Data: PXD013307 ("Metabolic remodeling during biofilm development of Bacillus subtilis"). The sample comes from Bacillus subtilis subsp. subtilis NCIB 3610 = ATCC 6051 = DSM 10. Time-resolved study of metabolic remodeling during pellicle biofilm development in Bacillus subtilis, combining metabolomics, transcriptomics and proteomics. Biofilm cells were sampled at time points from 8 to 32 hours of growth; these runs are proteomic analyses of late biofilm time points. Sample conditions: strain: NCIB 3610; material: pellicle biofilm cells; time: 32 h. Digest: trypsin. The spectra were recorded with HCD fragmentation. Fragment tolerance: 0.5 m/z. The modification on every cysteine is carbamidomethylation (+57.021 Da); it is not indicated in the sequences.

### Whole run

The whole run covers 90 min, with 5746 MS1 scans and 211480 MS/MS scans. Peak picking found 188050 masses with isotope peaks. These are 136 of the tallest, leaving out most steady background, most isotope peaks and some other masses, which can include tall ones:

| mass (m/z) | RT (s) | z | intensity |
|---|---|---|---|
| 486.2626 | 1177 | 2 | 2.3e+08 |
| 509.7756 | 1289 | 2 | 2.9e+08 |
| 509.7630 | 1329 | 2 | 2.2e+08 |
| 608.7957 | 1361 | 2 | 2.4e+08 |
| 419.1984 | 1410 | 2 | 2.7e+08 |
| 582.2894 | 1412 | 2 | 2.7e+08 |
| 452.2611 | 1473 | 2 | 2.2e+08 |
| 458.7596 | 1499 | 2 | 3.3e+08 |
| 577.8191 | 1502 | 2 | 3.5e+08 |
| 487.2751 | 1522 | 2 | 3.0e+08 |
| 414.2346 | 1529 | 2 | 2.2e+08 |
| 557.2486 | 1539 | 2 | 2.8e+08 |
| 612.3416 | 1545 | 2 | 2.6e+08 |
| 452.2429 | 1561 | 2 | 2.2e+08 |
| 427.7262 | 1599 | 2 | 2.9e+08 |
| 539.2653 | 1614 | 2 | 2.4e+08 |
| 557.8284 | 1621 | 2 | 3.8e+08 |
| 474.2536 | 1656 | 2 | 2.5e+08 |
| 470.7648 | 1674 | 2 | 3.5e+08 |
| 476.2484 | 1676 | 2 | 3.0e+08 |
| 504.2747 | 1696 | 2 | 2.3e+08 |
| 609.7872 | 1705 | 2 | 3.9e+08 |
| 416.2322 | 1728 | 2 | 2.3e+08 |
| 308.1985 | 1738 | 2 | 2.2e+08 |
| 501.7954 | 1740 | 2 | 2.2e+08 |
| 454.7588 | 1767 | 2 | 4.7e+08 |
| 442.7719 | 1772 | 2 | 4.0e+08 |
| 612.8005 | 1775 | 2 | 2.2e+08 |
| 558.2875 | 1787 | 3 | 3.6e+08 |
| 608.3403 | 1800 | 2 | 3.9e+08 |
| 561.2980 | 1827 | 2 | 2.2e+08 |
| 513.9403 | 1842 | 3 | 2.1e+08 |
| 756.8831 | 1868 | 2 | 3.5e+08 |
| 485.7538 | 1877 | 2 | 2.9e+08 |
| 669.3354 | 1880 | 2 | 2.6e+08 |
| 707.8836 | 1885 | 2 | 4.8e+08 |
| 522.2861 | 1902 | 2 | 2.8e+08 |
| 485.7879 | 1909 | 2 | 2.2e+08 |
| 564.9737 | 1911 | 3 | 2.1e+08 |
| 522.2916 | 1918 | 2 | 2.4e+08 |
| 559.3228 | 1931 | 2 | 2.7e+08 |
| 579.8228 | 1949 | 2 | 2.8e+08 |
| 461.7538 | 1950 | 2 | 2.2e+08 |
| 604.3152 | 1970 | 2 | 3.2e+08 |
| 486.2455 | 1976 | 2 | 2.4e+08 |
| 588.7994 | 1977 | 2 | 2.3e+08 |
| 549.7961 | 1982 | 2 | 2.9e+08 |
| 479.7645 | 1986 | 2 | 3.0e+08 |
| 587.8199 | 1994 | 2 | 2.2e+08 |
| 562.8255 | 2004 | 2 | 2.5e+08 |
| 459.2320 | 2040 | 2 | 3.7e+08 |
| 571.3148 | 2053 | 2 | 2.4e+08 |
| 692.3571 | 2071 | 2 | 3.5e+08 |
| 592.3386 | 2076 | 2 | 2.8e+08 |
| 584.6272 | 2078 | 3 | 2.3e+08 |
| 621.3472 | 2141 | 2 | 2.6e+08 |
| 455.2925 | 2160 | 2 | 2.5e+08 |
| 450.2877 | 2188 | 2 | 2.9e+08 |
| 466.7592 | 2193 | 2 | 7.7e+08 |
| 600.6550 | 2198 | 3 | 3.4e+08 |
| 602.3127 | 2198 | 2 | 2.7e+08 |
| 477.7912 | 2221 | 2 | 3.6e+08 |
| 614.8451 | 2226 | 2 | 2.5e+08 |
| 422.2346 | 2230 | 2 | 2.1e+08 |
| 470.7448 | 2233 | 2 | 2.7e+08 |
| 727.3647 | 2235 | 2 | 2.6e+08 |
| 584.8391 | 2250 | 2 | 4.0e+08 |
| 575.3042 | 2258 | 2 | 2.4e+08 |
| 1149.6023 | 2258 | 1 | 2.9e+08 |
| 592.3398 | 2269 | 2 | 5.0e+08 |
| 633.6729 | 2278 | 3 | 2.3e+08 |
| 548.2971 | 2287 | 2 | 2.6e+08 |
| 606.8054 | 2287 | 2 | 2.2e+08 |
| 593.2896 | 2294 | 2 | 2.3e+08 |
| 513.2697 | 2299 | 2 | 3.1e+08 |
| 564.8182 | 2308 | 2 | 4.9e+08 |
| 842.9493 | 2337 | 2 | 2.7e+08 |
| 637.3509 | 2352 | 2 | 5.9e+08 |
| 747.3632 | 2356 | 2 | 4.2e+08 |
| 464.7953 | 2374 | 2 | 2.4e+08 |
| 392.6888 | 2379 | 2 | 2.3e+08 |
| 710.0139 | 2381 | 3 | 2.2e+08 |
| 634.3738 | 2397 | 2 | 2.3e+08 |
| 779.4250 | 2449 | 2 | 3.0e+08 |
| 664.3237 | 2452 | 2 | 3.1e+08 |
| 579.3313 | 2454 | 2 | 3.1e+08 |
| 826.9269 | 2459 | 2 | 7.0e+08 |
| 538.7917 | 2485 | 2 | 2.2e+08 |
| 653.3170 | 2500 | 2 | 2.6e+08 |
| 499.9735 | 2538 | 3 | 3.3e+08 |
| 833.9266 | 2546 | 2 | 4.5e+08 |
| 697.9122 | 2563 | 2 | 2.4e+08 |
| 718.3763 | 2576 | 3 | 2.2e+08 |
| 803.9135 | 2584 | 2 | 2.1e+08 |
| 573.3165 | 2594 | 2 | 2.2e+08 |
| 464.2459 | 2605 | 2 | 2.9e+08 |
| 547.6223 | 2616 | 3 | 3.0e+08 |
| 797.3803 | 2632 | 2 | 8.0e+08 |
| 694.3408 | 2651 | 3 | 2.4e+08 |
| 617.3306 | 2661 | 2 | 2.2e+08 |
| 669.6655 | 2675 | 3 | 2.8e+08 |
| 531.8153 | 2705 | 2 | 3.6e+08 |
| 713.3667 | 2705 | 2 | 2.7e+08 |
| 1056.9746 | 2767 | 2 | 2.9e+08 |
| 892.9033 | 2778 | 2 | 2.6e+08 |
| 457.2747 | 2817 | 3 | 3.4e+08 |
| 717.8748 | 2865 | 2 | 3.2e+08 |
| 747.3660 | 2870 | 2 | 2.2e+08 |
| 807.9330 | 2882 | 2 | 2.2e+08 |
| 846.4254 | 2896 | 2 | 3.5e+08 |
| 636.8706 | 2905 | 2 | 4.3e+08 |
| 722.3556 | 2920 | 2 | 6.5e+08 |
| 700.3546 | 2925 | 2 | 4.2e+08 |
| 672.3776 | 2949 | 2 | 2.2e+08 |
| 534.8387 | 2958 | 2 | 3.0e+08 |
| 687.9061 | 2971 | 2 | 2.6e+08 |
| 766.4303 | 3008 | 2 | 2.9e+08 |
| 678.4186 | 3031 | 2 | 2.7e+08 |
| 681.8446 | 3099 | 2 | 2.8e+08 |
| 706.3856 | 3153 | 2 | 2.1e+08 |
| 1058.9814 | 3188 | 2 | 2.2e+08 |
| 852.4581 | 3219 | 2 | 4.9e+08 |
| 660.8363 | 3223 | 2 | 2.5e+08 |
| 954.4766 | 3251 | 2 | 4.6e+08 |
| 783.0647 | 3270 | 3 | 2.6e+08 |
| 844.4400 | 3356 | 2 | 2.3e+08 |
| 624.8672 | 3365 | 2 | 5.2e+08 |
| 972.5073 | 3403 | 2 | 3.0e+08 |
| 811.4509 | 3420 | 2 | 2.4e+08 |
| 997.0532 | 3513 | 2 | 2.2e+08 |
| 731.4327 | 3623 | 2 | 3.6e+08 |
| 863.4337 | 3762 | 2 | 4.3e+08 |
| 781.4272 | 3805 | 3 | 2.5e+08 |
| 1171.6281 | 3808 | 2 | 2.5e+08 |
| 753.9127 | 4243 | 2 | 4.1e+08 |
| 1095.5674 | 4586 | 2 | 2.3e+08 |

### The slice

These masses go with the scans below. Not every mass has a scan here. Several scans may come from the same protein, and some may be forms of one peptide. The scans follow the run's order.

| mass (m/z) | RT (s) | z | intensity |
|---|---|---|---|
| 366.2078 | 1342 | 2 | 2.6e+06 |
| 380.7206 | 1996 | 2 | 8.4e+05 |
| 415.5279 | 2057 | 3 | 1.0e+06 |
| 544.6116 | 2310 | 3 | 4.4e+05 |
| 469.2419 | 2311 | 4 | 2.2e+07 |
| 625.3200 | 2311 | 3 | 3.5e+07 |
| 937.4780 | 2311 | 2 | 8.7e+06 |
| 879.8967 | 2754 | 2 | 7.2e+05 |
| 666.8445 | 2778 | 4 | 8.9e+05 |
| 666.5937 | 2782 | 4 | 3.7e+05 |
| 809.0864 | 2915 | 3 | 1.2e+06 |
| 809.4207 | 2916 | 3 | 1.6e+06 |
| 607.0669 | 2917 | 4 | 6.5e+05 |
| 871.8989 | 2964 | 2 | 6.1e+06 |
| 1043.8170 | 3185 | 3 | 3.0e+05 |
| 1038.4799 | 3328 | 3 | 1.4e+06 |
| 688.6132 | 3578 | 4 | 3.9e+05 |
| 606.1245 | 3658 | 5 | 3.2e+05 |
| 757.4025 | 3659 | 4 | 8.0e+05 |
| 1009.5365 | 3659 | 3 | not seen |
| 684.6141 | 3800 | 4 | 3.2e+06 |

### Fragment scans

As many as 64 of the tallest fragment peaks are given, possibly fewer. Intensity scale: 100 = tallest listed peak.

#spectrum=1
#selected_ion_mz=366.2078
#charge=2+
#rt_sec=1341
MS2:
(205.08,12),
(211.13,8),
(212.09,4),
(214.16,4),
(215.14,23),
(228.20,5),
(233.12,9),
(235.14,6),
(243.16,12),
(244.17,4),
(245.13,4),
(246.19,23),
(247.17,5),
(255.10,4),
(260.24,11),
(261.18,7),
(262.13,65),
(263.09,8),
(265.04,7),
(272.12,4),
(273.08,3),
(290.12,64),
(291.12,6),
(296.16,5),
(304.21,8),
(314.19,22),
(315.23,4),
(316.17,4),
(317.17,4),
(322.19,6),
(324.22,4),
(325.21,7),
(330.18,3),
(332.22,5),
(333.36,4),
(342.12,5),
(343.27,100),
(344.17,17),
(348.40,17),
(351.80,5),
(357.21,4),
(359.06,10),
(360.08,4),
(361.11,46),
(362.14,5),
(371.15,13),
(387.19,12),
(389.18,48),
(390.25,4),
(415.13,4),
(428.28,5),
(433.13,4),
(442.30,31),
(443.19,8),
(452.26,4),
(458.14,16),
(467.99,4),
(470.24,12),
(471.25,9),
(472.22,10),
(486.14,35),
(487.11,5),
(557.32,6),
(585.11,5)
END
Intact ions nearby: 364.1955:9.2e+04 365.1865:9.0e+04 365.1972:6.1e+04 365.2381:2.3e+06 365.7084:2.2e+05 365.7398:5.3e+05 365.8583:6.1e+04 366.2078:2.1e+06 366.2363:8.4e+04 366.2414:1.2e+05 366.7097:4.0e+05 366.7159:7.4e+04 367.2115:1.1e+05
Candidate: GS(-18.01)YVPVK (confidence 85%)
Ions assigned: 246.19 = y2+, 343.27 = y3+, 442.30 = y4+, 290.12 = b3+, 389.18 = b4+, 486.14 = b5+, 228.20 = y2-H2O+, 325.21 = y3-H2O+, 272.12 = b3-H2O+, 371.15 = b4-H2O+, 262.13 = a3+, 390.25 = b4+ isotope, 443.19 = y4+ isotope, 487.11 = b5+ isotope

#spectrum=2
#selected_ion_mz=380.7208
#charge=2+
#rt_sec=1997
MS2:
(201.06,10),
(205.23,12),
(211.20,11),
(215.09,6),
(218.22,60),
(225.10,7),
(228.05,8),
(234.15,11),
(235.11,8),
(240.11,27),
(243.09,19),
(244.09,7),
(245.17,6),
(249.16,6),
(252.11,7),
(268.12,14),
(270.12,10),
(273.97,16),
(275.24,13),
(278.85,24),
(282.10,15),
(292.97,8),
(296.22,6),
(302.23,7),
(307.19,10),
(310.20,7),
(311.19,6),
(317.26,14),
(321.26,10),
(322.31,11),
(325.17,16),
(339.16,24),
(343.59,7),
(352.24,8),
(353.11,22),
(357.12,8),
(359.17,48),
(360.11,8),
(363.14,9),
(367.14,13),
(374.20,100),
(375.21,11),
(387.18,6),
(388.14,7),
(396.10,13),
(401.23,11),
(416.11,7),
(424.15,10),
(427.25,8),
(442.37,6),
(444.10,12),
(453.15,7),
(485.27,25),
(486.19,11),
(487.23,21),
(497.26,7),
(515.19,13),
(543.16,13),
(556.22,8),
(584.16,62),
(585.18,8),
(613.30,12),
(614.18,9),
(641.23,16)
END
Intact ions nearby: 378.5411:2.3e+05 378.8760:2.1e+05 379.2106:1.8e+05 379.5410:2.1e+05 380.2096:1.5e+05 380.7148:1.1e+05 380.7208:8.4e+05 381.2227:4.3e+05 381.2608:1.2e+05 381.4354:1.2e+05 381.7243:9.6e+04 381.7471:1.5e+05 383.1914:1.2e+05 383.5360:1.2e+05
Candidate: GFS(-18.01)LGVAK (confidence 90%)
Ions assigned: 218.22 = y2+, 317.26 = y3+, 374.20 = y4+, 487.23 = y5+, 556.22 = y6+, 278.85 = y6++, 205.23 = b2+, 273.97 = b3+, 387.18 = b4+, 444.10 = b5+, 543.16 = b6+, 357.12 = y4-NH3+, 375.21 = y4+ isotope

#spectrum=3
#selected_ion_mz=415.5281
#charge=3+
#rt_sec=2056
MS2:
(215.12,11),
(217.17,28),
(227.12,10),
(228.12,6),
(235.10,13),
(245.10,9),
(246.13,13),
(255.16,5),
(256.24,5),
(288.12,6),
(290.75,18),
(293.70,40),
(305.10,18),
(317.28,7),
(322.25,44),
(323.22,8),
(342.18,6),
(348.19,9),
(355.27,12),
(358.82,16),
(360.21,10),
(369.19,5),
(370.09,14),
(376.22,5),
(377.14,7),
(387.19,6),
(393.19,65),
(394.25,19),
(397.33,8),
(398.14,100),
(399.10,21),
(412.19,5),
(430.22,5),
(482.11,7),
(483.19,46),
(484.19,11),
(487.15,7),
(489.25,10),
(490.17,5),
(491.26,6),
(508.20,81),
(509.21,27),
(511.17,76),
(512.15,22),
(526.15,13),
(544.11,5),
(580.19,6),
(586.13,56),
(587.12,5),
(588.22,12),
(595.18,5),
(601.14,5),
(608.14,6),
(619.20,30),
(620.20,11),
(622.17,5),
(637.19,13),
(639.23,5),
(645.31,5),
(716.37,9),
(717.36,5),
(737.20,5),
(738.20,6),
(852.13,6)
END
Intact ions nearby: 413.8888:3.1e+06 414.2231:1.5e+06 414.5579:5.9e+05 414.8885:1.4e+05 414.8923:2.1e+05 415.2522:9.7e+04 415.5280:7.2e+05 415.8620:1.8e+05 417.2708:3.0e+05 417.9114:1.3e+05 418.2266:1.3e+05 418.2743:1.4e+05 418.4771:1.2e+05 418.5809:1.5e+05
Candidate: YD(-18.01)HLPEDAFR (confidence 55%) or YDHLPE(-18.01)DAFR (confidence 25%)
Ions assigned (first sequence): 322.25 = y2+, 393.19 = y3+, 508.20 = y4+, 637.19 = y5+, 398.14 = b3+, 511.17 = b4+, 737.20 = b6+, 369.19 = b6++, 358.82 = y6-H2O++, 360.21 = b6-H2O++, 370.09 = a3+, 483.19 = a4+, 305.10 = y2-NH3+ or b5++, 394.25 = y3+ isotope, 399.10 = b3+ isotope, 509.21 = y4+ isotope, 512.15 = b4+ isotope

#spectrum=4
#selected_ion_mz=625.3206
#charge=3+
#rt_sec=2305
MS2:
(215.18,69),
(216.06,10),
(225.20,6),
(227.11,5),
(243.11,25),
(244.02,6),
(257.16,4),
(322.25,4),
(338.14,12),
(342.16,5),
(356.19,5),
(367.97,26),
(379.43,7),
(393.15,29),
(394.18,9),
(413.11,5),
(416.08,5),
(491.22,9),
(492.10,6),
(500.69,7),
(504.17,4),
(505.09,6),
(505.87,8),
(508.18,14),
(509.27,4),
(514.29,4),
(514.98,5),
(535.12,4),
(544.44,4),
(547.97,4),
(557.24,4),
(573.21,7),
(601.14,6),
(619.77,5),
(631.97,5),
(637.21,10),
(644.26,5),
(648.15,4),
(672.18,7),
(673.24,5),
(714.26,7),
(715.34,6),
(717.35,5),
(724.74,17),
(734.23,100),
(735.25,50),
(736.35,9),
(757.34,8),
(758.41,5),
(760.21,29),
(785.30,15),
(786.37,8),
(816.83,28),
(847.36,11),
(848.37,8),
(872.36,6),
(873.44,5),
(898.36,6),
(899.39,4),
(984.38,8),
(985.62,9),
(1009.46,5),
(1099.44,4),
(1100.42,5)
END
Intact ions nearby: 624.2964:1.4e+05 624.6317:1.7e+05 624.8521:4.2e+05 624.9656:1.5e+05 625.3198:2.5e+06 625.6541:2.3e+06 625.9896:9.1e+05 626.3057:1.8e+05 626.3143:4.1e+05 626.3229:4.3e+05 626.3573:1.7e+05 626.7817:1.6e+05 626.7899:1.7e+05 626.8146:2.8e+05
Candidate: EILAGKYDHLPEDAFR (confidence 99%)
Ions assigned: 322.25 = y2+, 393.15 = y3+, 508.18 = y4+, 637.21 = y5+, 734.23 = y6+, 847.36 = y7+, 984.38 = y8+, 1099.44 = y9+, 631.97 = y10++, 724.74 = y12++, 760.21 = y13++, 816.83 = y14++, 243.11 = b2+, 356.19 = b3+, 514.29 = b9++, 491.22 = y4-NH3+, 338.14 = b3-H2O+, 757.34 = b7-H2O+, 872.36 = b8-H2O+, 1009.46 = b9-H2O+, 215.18 = a2+, 394.18 = y3+ isotope, 509.27 = y4+ isotope, 735.25 = y6+ isotope, 848.37 = y7+ isotope

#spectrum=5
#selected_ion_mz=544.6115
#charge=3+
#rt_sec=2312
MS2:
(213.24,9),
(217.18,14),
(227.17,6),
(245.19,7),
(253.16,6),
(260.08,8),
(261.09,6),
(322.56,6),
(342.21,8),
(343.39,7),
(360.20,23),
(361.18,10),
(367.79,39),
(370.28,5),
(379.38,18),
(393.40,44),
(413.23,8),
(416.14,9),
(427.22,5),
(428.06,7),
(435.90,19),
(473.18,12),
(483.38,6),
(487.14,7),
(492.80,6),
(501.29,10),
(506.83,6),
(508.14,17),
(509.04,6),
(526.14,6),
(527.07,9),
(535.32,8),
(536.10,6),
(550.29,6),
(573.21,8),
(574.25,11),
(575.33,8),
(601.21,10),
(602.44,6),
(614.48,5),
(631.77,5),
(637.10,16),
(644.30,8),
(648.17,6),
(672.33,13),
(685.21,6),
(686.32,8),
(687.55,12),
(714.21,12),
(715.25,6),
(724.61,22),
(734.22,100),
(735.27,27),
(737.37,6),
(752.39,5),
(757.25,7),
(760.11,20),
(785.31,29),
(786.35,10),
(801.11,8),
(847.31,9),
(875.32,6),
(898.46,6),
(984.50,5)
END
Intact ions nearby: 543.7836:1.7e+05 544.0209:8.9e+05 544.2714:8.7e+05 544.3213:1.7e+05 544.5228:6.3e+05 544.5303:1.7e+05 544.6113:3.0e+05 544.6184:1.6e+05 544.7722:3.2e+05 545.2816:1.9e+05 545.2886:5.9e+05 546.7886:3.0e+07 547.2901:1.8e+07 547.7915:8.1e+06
Relative to scan 4, the neutral mass is about 242.13 Da lighter. The two peak together, so the shorter may have broken off the longer in the ion source. Recurring here: that scan's y4+, y5+, y6+, y7+, y8+, y10++, y12++ and y13++. Moved by the same mass, divided by the ion's charge: scan 4's b9++ to 393.40 (b7++ here).
Candidate: LAGKYDHLPEDAFR (confidence 99%)
Ions assigned: 508.14 = y4+, 637.10 = y5+, 734.22 = y6+, 367.79 = y6++, 847.31 = y7+, 984.50 = y8+, 492.80 = y8++, 550.29 = y9++, 631.77 = y10++, 724.61 = y12++, 760.11 = y13++, 370.28 = b4+, 648.17 = b6+, 785.31 = b7+, 393.40 = b7++, 898.46 = b8+, 509.04 = y4+ isotope, 735.27 = y6+ isotope, 786.35 = b7+ isotope

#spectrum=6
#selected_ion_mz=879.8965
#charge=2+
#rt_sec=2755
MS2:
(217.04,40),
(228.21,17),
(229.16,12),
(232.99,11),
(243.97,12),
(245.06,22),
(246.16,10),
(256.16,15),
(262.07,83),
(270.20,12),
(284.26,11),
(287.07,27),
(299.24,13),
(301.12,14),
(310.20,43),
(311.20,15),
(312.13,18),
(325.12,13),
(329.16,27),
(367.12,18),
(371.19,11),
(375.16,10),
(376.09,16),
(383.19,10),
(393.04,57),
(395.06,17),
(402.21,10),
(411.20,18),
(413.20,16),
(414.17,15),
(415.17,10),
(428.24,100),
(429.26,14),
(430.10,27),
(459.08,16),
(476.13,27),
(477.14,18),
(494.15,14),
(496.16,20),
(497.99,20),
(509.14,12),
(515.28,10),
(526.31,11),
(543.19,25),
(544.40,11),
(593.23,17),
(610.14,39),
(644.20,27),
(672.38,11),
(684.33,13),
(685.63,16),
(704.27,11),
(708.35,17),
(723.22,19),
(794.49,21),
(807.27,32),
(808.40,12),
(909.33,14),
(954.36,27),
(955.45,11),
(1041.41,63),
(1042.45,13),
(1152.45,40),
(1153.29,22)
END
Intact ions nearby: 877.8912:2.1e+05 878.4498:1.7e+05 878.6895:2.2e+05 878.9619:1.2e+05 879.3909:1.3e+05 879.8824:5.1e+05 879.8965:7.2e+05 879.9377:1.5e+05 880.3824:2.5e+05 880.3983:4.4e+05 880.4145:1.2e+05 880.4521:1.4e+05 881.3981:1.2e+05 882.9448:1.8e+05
Candidate: M(+15.99)NMTINEDALNWYK (confidence 95%)
Ions assigned: 310.20 = y2+, 496.16 = y3+, 610.14 = y4+, 723.22 = y5+, 794.49 = y6+, 909.33 = y7+, 1152.45 = y9+, 262.07 = b2+, 393.04 = b3+, 494.15 = b4+, 593.23 = y4-NH3+, 243.97 = b2-H2O+, 245.06 = b2-NH3+, 375.16 = b3-H2O+, 376.09 = b3-NH3+, 476.13 = b4-H2O+, 704.27 = b6-NH3+, 1153.29 = y9+ isotope

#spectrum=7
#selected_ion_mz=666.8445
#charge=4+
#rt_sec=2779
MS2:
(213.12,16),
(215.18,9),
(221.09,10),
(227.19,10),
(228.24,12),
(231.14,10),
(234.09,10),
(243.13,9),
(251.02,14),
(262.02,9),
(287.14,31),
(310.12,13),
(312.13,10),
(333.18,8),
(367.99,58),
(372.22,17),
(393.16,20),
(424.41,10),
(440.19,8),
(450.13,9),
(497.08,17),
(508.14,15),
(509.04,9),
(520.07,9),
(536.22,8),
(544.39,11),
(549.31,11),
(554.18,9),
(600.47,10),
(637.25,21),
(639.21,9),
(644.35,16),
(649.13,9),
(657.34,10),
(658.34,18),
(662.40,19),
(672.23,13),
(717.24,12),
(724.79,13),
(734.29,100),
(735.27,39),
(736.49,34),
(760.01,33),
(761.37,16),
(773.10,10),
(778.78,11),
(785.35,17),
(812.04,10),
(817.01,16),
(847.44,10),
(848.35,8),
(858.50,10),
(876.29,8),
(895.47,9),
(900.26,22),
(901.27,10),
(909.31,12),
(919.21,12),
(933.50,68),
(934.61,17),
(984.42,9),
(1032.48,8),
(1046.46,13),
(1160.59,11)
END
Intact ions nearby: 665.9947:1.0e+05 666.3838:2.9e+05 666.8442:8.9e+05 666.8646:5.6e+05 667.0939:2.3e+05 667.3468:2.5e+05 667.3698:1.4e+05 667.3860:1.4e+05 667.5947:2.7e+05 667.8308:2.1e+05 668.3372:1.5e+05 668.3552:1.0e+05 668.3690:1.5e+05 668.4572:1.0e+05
Candidate: ETVQGFKEILAGKYDHLPEDAFR isolated at M+1 (confidence 99%)
Ions assigned: 393.16 = y3+, 508.14 = y4+, 637.25 = y5+, 734.29 = y6+, 367.99 = y6++, 847.44 = y7+, 424.41 = y7++, 984.42 = y8+, 724.79 = y12++, 760.01 = y13++, 231.14 = b2+, 1032.48 = b9+, 312.13 = b3-H2O+, 440.19 = b4-H2O+, 644.35 = b6-H2O+ or b17+++, 717.24 = y6-NH3+ or y18+++, 735.27 = y6+ isotope

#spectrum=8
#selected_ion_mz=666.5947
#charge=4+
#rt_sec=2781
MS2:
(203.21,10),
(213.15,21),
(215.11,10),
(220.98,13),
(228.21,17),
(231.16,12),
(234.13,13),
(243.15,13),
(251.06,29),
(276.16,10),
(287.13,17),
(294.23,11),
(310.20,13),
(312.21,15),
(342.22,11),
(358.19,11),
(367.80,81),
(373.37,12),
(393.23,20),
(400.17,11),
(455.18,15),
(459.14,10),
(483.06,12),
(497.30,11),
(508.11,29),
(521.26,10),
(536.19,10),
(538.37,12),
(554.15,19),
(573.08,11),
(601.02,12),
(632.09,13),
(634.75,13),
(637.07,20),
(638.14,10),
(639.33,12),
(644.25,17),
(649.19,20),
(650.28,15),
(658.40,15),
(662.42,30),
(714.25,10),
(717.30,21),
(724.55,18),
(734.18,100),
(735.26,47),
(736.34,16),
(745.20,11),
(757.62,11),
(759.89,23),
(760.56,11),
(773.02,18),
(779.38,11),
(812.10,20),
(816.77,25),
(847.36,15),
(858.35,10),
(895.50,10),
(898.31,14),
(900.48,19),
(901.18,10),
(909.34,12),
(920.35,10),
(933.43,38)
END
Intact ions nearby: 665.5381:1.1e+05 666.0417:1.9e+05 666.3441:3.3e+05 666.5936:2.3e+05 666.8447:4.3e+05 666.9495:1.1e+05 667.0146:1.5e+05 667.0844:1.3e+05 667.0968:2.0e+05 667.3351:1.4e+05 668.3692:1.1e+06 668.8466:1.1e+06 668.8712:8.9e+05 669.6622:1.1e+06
Compared with scan 4, the neutral mass is about 789.41 Da heavier. Recurring here: that scan's y3+, y4+, y6+, y7+, y12++ and y13++.
Candidate: ETVQGFKEILAGKYDHLPEDAFR (confidence 99%)
Ions assigned: 393.23 = y3+, 508.11 = y4+, 734.18 = y6+, 367.80 = y6++, 847.36 = y7+, 724.55 = y12++, 759.89 = y13++, 644.25 = b6-H2O+ or b17+++, 735.26 = y6+ isotope

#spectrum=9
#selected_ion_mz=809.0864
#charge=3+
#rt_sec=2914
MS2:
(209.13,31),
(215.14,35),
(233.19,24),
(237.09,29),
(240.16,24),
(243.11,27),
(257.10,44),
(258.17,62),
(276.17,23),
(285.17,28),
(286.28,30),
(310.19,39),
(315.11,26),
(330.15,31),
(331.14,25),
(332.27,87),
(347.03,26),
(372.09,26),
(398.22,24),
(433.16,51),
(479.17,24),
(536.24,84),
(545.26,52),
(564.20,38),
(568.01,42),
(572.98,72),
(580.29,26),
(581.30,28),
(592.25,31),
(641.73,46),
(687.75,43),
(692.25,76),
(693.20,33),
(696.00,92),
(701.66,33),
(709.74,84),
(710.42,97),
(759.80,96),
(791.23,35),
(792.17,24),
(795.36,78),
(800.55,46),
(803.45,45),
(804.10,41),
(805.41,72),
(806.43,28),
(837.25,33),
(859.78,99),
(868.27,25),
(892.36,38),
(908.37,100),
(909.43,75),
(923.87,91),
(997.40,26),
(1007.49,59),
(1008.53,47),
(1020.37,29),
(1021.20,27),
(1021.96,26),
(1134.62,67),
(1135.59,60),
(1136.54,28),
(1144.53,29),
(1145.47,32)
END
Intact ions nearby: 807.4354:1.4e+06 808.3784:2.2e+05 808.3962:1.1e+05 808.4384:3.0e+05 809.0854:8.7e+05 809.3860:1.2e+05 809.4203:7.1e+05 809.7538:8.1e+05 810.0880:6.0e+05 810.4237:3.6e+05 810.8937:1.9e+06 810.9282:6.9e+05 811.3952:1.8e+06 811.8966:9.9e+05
Candidate: RIQFFLSQNFHVAEQFTGQK (confidence 99%)
Ions assigned: 332.27 = y3+, 433.16 = y4+, 580.29 = y5+, 837.25 = y7+, 908.37 = y8+, 1007.49 = y9+, 1144.53 = y10+, 572.98 = y10++, 398.22 = b3+, 545.26 = b4+, 692.25 = b5+, 805.41 = b6+, 892.36 = b7+, 1020.37 = b8+, 1134.62 = b9+, 641.73 = b10++, 709.74 = b11++, 759.80 = b12++, 795.36 = b13++, 859.78 = b14++, 923.87 = b15++, 997.40 = b16++, 257.10 = y2-H2O+, 315.11 = y3-NH3+, 693.20 = b5+ isotope, 806.43 = b6+ isotope, 1008.53 = y9+ isotope, 1135.59 = b9+ isotope

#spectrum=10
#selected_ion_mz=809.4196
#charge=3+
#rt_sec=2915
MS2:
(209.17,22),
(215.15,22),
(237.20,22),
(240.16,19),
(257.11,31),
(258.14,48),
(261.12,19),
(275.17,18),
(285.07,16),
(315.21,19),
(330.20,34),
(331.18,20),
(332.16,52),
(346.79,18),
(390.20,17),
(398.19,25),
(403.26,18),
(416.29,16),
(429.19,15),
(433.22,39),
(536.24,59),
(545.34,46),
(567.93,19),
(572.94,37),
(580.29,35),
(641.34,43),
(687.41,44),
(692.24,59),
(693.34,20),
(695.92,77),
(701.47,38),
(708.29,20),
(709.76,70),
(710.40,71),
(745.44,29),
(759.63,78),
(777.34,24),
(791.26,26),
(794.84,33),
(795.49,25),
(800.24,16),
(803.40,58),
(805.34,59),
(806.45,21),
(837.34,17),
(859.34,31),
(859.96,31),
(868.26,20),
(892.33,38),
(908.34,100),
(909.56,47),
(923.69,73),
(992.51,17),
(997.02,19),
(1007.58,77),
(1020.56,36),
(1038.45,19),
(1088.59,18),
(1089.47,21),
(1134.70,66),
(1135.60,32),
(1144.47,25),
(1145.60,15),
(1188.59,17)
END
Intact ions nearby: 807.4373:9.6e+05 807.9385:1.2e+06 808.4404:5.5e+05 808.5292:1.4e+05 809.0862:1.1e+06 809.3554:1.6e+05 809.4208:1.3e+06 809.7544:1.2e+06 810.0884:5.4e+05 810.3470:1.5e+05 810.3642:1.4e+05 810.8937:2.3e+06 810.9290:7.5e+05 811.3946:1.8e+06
Candidate: RIQFFLSQNFHVAEQFTGQK isolated at M+1 (confidence 90%)
Ions assigned: 275.17 = y2+, 332.16 = y3+, 433.22 = y4+, 580.29 = y5+, 708.29 = y6+, 837.34 = y7+, 908.34 = y8+, 1007.58 = y9+, 1144.47 = y10+, 572.94 = y10++, 398.19 = b3+, 545.34 = b4+, 692.24 = b5+, 346.79 = b5++, 805.34 = b6+, 403.26 = b6++, 892.33 = b7+, 1020.56 = b8+, 1134.70 = b9+, 567.93 = b9++, 641.34 = b10++, 709.76 = b11++, 759.63 = b12++, 794.84 = b13++, 859.34 = b14++, 923.69 = b15++, 997.02 = b16++, 257.11 = y2-H2O+, 315.21 = y3-NH3+, 992.51 = a8+, 803.40 = parent-H2O+++, 693.34 = b5+ isotope, 806.45 = b6+ isotope, 1135.60 = b9+ isotope, 1145.60 = y10+ isotope

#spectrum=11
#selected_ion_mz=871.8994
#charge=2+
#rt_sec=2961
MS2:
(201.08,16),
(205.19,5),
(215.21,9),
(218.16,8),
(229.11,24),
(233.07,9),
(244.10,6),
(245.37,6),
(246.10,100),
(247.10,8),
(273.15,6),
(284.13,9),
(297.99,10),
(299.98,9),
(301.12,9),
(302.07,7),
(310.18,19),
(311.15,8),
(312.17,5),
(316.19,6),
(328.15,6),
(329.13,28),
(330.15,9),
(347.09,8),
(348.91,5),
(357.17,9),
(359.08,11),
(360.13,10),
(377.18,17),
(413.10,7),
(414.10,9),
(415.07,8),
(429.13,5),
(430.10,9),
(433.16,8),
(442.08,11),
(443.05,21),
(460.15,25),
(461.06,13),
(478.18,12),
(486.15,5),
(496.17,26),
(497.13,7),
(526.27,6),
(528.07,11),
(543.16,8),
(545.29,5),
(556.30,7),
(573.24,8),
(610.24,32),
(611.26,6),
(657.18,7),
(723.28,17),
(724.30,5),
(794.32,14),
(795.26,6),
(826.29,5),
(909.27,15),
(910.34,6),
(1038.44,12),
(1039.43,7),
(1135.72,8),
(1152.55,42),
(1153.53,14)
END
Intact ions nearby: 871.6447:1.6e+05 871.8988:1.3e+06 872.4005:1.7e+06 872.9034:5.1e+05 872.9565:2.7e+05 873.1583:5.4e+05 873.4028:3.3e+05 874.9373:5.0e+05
Relative to scan 6, this peptide measures about 15.99 Da lighter. Recurring here: scan 6's y2+, y3+, y4+, y5+, y6+, y7+ and y9+. Moved by the same mass: that scan's b2+ to 246.10, b3+ to 377.18, b4+ to 478.18.
Candidate: MNMTINEDALNWYK (confidence 99%)
Ions assigned: 310.18 = y2+, 496.17 = y3+, 610.24 = y4+, 723.28 = y5+, 794.32 = y6+, 909.27 = y7+, 1038.44 = y8+, 1152.55 = y9+, 246.10 = b2+, 377.18 = b3+, 478.18 = b4+, 229.11 = b2-NH3+, 359.08 = b3-H2O+, 460.15 = b4-H2O+, 573.24 = b5-H2O+, 218.16 = a2+, 348.91 = a3+, 497.13 = y3+ isotope, 611.26 = y4+ isotope, 724.30 = y5+ isotope, 795.26 = y6+ isotope, 910.34 = y7+ isotope, 1039.43 = y8+ isotope, 1153.53 = y9+ isotope

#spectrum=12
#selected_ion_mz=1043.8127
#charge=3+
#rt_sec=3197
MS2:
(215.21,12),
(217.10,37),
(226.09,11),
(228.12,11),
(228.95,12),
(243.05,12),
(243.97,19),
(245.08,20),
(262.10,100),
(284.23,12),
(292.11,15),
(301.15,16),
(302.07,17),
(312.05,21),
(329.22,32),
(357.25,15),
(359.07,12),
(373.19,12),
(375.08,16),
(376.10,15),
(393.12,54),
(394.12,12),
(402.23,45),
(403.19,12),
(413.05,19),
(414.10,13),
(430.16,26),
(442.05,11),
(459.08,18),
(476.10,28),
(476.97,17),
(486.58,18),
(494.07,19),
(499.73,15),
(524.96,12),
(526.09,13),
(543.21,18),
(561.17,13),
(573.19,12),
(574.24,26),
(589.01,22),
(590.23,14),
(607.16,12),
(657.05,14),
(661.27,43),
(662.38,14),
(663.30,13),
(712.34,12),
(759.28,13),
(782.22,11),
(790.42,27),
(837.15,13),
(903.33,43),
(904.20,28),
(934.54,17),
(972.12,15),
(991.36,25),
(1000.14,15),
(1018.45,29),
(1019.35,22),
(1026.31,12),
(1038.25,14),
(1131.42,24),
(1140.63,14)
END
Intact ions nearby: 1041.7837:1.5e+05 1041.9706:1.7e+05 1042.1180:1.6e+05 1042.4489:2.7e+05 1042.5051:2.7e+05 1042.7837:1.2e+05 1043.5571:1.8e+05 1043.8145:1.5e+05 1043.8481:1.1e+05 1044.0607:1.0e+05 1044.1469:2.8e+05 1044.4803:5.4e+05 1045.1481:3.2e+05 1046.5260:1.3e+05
Against scan 6, this peptide measures about 1370.64 Da heavier. Shared peaks include that scan's b2+, b3+ and b4+.
Candidate: M(+15.99)NMTINEDALNWYKEELDLESGDQVR (confidence 95%) or MNM(+15.99)TINEDALNWYKEELDLESGDQVR (confidence 5%)
Ions assigned (first sequence): 402.23 = y3+, 574.24 = y5+, 661.27 = y6+, 790.42 = y7+, 903.33 = y8+, 1018.45 = y9+, 759.28 = y13++, 1140.63 = y19++, 262.10 = b2+, 393.12 = b3+, 494.07 = b4+, 607.16 = b5+, 1000.14 = b16++, 375.08 = b3-H2O+, 476.10 = b4-H2O+, 1131.42 = b10-H2O+ or y10+, 394.12 = b3+ isotope, 403.19 = y3+ isotope, 662.38 = y6+ isotope, 904.20 = y8+ isotope

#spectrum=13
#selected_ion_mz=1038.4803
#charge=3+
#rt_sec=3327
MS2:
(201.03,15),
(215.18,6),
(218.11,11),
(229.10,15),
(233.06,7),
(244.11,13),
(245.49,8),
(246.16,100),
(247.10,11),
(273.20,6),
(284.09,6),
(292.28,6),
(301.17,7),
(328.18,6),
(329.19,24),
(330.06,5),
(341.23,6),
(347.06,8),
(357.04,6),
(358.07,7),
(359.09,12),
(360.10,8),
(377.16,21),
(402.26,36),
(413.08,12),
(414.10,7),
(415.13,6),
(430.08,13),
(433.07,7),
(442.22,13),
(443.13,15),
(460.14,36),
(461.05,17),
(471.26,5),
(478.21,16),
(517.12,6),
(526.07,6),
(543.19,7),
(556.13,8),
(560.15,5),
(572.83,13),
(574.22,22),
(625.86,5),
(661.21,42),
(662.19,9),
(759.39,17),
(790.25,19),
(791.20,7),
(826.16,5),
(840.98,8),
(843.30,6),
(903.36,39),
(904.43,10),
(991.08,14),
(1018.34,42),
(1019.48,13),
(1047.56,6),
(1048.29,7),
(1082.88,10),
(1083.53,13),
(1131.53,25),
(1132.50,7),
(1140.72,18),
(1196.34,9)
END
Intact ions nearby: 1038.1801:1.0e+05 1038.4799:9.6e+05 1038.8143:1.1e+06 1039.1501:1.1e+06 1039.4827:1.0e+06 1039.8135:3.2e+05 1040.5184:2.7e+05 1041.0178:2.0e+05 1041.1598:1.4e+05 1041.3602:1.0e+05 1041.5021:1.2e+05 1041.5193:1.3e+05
Compared with scan 12, the neutral mass is about 16.00 Da lighter. Recurring here: scan 12's y3+, y5+, y6+, y7+, y8+, y9+, y13++ and y19++. Shifted by that mass: scan 12's b2+ to 246.16, b3+ to 377.16, b4+ to 478.21.
Candidate: MNMTINEDALNWYKEELDLESGDQVR (confidence 99%)
Ions assigned: 402.26 = y3+, 517.12 = y4+, 574.22 = y5+, 661.21 = y6+, 790.25 = y7+, 903.36 = y8+, 1018.34 = y9+, 1131.53 = y10+, 759.39 = y13++, 840.98 = y14++, 991.08 = y16++, 1047.56 = y17++, 1082.88 = y18++, 1140.72 = y19++, 246.16 = b2+, 377.16 = b3+, 478.21 = b4+, 229.10 = b2-NH3+, 359.09 = b3-H2O+, 460.14 = b4-H2O+, 218.11 = a2+, 662.19 = y6+ isotope, 791.20 = y7+ isotope, 904.43 = y8+ isotope, 1019.48 = y9+ isotope, 1132.50 = y10+ isotope

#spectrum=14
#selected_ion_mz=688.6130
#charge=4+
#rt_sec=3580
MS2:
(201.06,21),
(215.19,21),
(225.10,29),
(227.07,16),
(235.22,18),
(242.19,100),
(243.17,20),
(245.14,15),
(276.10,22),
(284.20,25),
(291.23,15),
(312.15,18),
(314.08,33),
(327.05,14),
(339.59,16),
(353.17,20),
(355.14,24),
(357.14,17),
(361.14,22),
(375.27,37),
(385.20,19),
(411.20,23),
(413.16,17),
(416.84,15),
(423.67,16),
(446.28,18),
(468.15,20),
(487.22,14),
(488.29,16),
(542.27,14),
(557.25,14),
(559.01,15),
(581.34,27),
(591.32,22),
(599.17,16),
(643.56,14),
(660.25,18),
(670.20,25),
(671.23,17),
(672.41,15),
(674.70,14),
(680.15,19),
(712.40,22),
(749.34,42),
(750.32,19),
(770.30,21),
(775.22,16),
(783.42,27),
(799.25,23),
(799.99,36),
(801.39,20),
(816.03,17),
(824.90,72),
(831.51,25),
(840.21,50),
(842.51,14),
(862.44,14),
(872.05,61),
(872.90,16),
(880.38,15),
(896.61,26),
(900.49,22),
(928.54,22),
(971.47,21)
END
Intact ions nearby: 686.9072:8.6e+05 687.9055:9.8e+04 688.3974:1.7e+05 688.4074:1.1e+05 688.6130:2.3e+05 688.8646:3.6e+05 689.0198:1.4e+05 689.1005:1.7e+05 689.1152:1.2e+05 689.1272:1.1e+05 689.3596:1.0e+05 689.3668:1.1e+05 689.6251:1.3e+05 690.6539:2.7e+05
Candidate: ELQDIIAILGM(+15.99)DELGEEDKLVVHR (confidence 90%)
Ions assigned: 312.15 = y2+, 411.20 = y3+, 872.05 = y15++, 928.54 = y16++, 599.17 = b5+, 783.42 = b7+, 896.61 = b8+, 225.10 = b2-H2O+, 353.17 = b3-H2O+, 468.15 = b4-H2O+, 581.34 = b5-H2O+, 215.19 = a2+, 712.40 = b6+ or y12++

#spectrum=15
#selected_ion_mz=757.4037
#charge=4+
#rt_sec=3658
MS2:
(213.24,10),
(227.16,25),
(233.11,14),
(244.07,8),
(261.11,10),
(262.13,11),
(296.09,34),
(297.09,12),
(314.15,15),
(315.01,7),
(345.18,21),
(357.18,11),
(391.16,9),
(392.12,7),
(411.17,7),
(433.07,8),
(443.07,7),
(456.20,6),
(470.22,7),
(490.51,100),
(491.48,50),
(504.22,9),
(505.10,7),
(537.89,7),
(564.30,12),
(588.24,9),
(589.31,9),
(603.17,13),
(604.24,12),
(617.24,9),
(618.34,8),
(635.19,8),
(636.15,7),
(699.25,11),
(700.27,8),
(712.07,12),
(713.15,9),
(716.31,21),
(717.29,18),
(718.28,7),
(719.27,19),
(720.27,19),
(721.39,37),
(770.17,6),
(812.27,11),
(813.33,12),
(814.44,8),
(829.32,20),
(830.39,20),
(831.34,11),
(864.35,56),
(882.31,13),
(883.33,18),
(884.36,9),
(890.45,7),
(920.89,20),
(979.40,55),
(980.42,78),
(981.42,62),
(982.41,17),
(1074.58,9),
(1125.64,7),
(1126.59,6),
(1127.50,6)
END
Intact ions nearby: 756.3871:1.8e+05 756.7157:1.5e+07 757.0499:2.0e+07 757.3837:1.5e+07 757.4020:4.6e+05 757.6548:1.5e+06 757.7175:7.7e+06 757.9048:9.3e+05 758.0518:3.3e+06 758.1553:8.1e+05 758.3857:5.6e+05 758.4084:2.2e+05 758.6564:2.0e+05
Candidate: YKELQDIIAILGMDELGEEDKLVVHR (confidence 90%)
Ions assigned: 411.17 = y3+, 770.17 = y13++, 864.35 = y15++, 920.89 = y16++, 1125.64 = y20++, 890.45 = b7+, 1074.58 = b9+, 537.89 = b9++

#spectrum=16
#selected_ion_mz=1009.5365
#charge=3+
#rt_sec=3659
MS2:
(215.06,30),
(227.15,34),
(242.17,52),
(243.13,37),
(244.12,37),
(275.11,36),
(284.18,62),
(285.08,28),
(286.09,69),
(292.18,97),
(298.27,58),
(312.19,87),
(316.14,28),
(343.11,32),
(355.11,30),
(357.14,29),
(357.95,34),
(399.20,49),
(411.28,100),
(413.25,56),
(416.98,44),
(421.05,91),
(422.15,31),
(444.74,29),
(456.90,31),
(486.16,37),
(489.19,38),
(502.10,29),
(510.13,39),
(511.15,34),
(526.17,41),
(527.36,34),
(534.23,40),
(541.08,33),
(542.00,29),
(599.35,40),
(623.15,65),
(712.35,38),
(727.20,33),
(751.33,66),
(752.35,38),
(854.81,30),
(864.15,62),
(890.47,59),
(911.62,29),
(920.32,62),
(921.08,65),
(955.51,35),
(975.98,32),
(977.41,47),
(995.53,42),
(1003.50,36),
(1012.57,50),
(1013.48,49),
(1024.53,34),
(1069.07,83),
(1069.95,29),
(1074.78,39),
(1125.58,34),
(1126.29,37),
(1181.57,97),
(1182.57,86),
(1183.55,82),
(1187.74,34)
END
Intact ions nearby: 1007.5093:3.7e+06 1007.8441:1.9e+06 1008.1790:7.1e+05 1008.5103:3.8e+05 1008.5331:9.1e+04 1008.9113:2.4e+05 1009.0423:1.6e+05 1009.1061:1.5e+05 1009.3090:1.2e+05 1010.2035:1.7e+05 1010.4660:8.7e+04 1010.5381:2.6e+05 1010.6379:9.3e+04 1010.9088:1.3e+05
Same neutral mass as scan 15, at another charge and at about the same time. Recurring here: scan 15's b7+, y3+, y15++ and y20++.
Candidate: YKELQDIIAILGMDELGEEDKLVVHR (confidence 99%)
Ions assigned: 312.19 = y2+, 411.28 = y3+, 751.33 = y6+, 995.53 = y8+, 1181.57 = y10+, 864.15 = y15++, 920.32 = y16++, 1012.57 = y18++, 1069.07 = y19++, 1125.58 = y20++, 292.18 = b2+, 534.23 = b4+, 890.47 = b7+, 502.10 = b8++, 1187.74 = b10+, 854.81 = y15-H2O++, 911.62 = y16-H2O++, 752.35 = y6+ isotope, 1182.57 = y10+ isotope

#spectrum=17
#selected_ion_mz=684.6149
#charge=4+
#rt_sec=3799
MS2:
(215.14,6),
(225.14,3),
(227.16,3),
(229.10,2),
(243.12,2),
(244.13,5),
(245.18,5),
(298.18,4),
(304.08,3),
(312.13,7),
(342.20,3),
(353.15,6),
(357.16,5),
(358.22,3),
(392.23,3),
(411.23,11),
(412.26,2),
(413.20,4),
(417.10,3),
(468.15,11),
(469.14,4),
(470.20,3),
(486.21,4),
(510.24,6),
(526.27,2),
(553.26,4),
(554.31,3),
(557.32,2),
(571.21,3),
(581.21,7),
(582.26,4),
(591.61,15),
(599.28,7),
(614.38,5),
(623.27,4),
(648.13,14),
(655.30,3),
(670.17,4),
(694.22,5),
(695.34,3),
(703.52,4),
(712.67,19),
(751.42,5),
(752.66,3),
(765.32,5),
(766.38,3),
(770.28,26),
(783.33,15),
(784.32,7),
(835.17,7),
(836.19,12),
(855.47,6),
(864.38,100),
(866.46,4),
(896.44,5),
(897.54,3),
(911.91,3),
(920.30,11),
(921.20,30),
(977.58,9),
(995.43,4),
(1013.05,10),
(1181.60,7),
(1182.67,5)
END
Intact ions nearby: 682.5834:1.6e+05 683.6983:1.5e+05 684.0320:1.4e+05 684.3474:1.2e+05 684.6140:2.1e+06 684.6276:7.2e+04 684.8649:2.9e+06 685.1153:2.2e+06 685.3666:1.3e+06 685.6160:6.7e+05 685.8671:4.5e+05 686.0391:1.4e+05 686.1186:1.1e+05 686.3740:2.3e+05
Relative to scan 14, the neutral mass is about 15.99 Da lighter. Shared peaks include that scan's b5+, b7+, b8+, y2+ and y3+. Shifted by that mass, divided by the ion's charge: that scan's y15++ to 864.38, y16++ to 920.30.
Candidate: ELQDIIAILGMDELGEEDKLVVHR (confidence 99%)
Ions assigned: 312.13 = y2+, 411.23 = y3+, 510.24 = y4+, 623.27 = y5+, 751.42 = y6+, 866.46 = y7+, 1181.60 = y10+, 591.61 = y10++, 770.28 = y13++, 864.38 = y15++, 920.30 = y16++, 243.12 = b2+, 486.21 = b4+, 599.28 = b5+, 783.33 = b7+, 896.44 = b8+, 225.14 = b2-H2O+, 353.15 = b3-H2O+, 468.15 = b4-H2O+, 215.14 = a2+, 648.13 = y11++ or b12-H2O++, 712.67 = y12++ or b13-H2O++, 412.26 = y3+ isotope, 784.32 = b7+ isotope, 897.54 = b8+ isotope, 1182.67 = y10+ isotope

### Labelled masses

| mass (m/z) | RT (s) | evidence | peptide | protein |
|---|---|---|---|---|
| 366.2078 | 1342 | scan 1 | GS(-18.01)YVPVK | atpD |
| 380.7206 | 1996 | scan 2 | GFS(-18.01)LGVAK | pdhI |
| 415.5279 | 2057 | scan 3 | YD(-18.01)HLPEDAFR (site uncertain) | atpD |
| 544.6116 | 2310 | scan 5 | LAGKYDHLPEDAFR | atpD |
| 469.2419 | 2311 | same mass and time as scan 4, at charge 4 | EILAGKYDHLPEDAFR | atpD |
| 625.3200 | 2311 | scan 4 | EILAGKYDHLPEDAFR | atpD |
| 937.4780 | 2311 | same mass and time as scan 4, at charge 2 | EILAGKYDHLPEDAFR | atpD |
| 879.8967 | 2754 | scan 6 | M(+15.99)NMTINEDALNWYK | pdhI |
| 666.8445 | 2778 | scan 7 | ETVQGFKEILAGKYDHLPEDAFR isolated at M+1 | atpD |
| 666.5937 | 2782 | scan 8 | ETVQGFKEILAGKYDHLPEDAFR | atpD |
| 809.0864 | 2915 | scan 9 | RIQFFLSQNFHVAEQFTGQK | atpD |
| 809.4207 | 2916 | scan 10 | RIQFFLSQNFHVAEQFTGQK isolated at M+1 | atpD |
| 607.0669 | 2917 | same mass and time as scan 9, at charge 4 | RIQFFLSQNFHVAEQFTGQK | atpD |
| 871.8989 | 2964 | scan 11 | MNMTINEDALNWYK | pdhI |
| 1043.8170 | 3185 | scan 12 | M(+15.99)NMTINEDALNWYKEELDLESGDQVR (site uncertain) | pdhI |
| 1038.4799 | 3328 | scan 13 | MNMTINEDALNWYKEELDLESGDQVR | pdhI |
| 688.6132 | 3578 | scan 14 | ELQDIIAILGM(+15.99)DELGEEDKLVVHR | atpD |
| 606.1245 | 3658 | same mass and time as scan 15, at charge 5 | YKELQDIIAILGMDELGEEDKLVVHR | atpD |
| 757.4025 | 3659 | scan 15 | YKELQDIIAILGMDELGEEDKLVVHR | atpD |
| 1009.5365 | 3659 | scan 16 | YKELQDIIAILGMDELGEEDKLVVHR | atpD |
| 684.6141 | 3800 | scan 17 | ELQDIIAILGMDELGEEDKLVVHR | atpD |

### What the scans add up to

- Scans 1, 3, 4, 5, 7, 8, 9, 10, 14, 15, 16 and 17: 8 peptides of ATP synthase subunit beta (atpD, P37809). These scans cover residues 377-402 and 405-454 of its 473 residues.
- Scans 2, 6, 11, 12 and 13: 3 peptides of Pyruvate dehydrogenase inhibitor (pdhI, Q45063). These scans cover residues 1-26 and 40-47 of its 95 residues.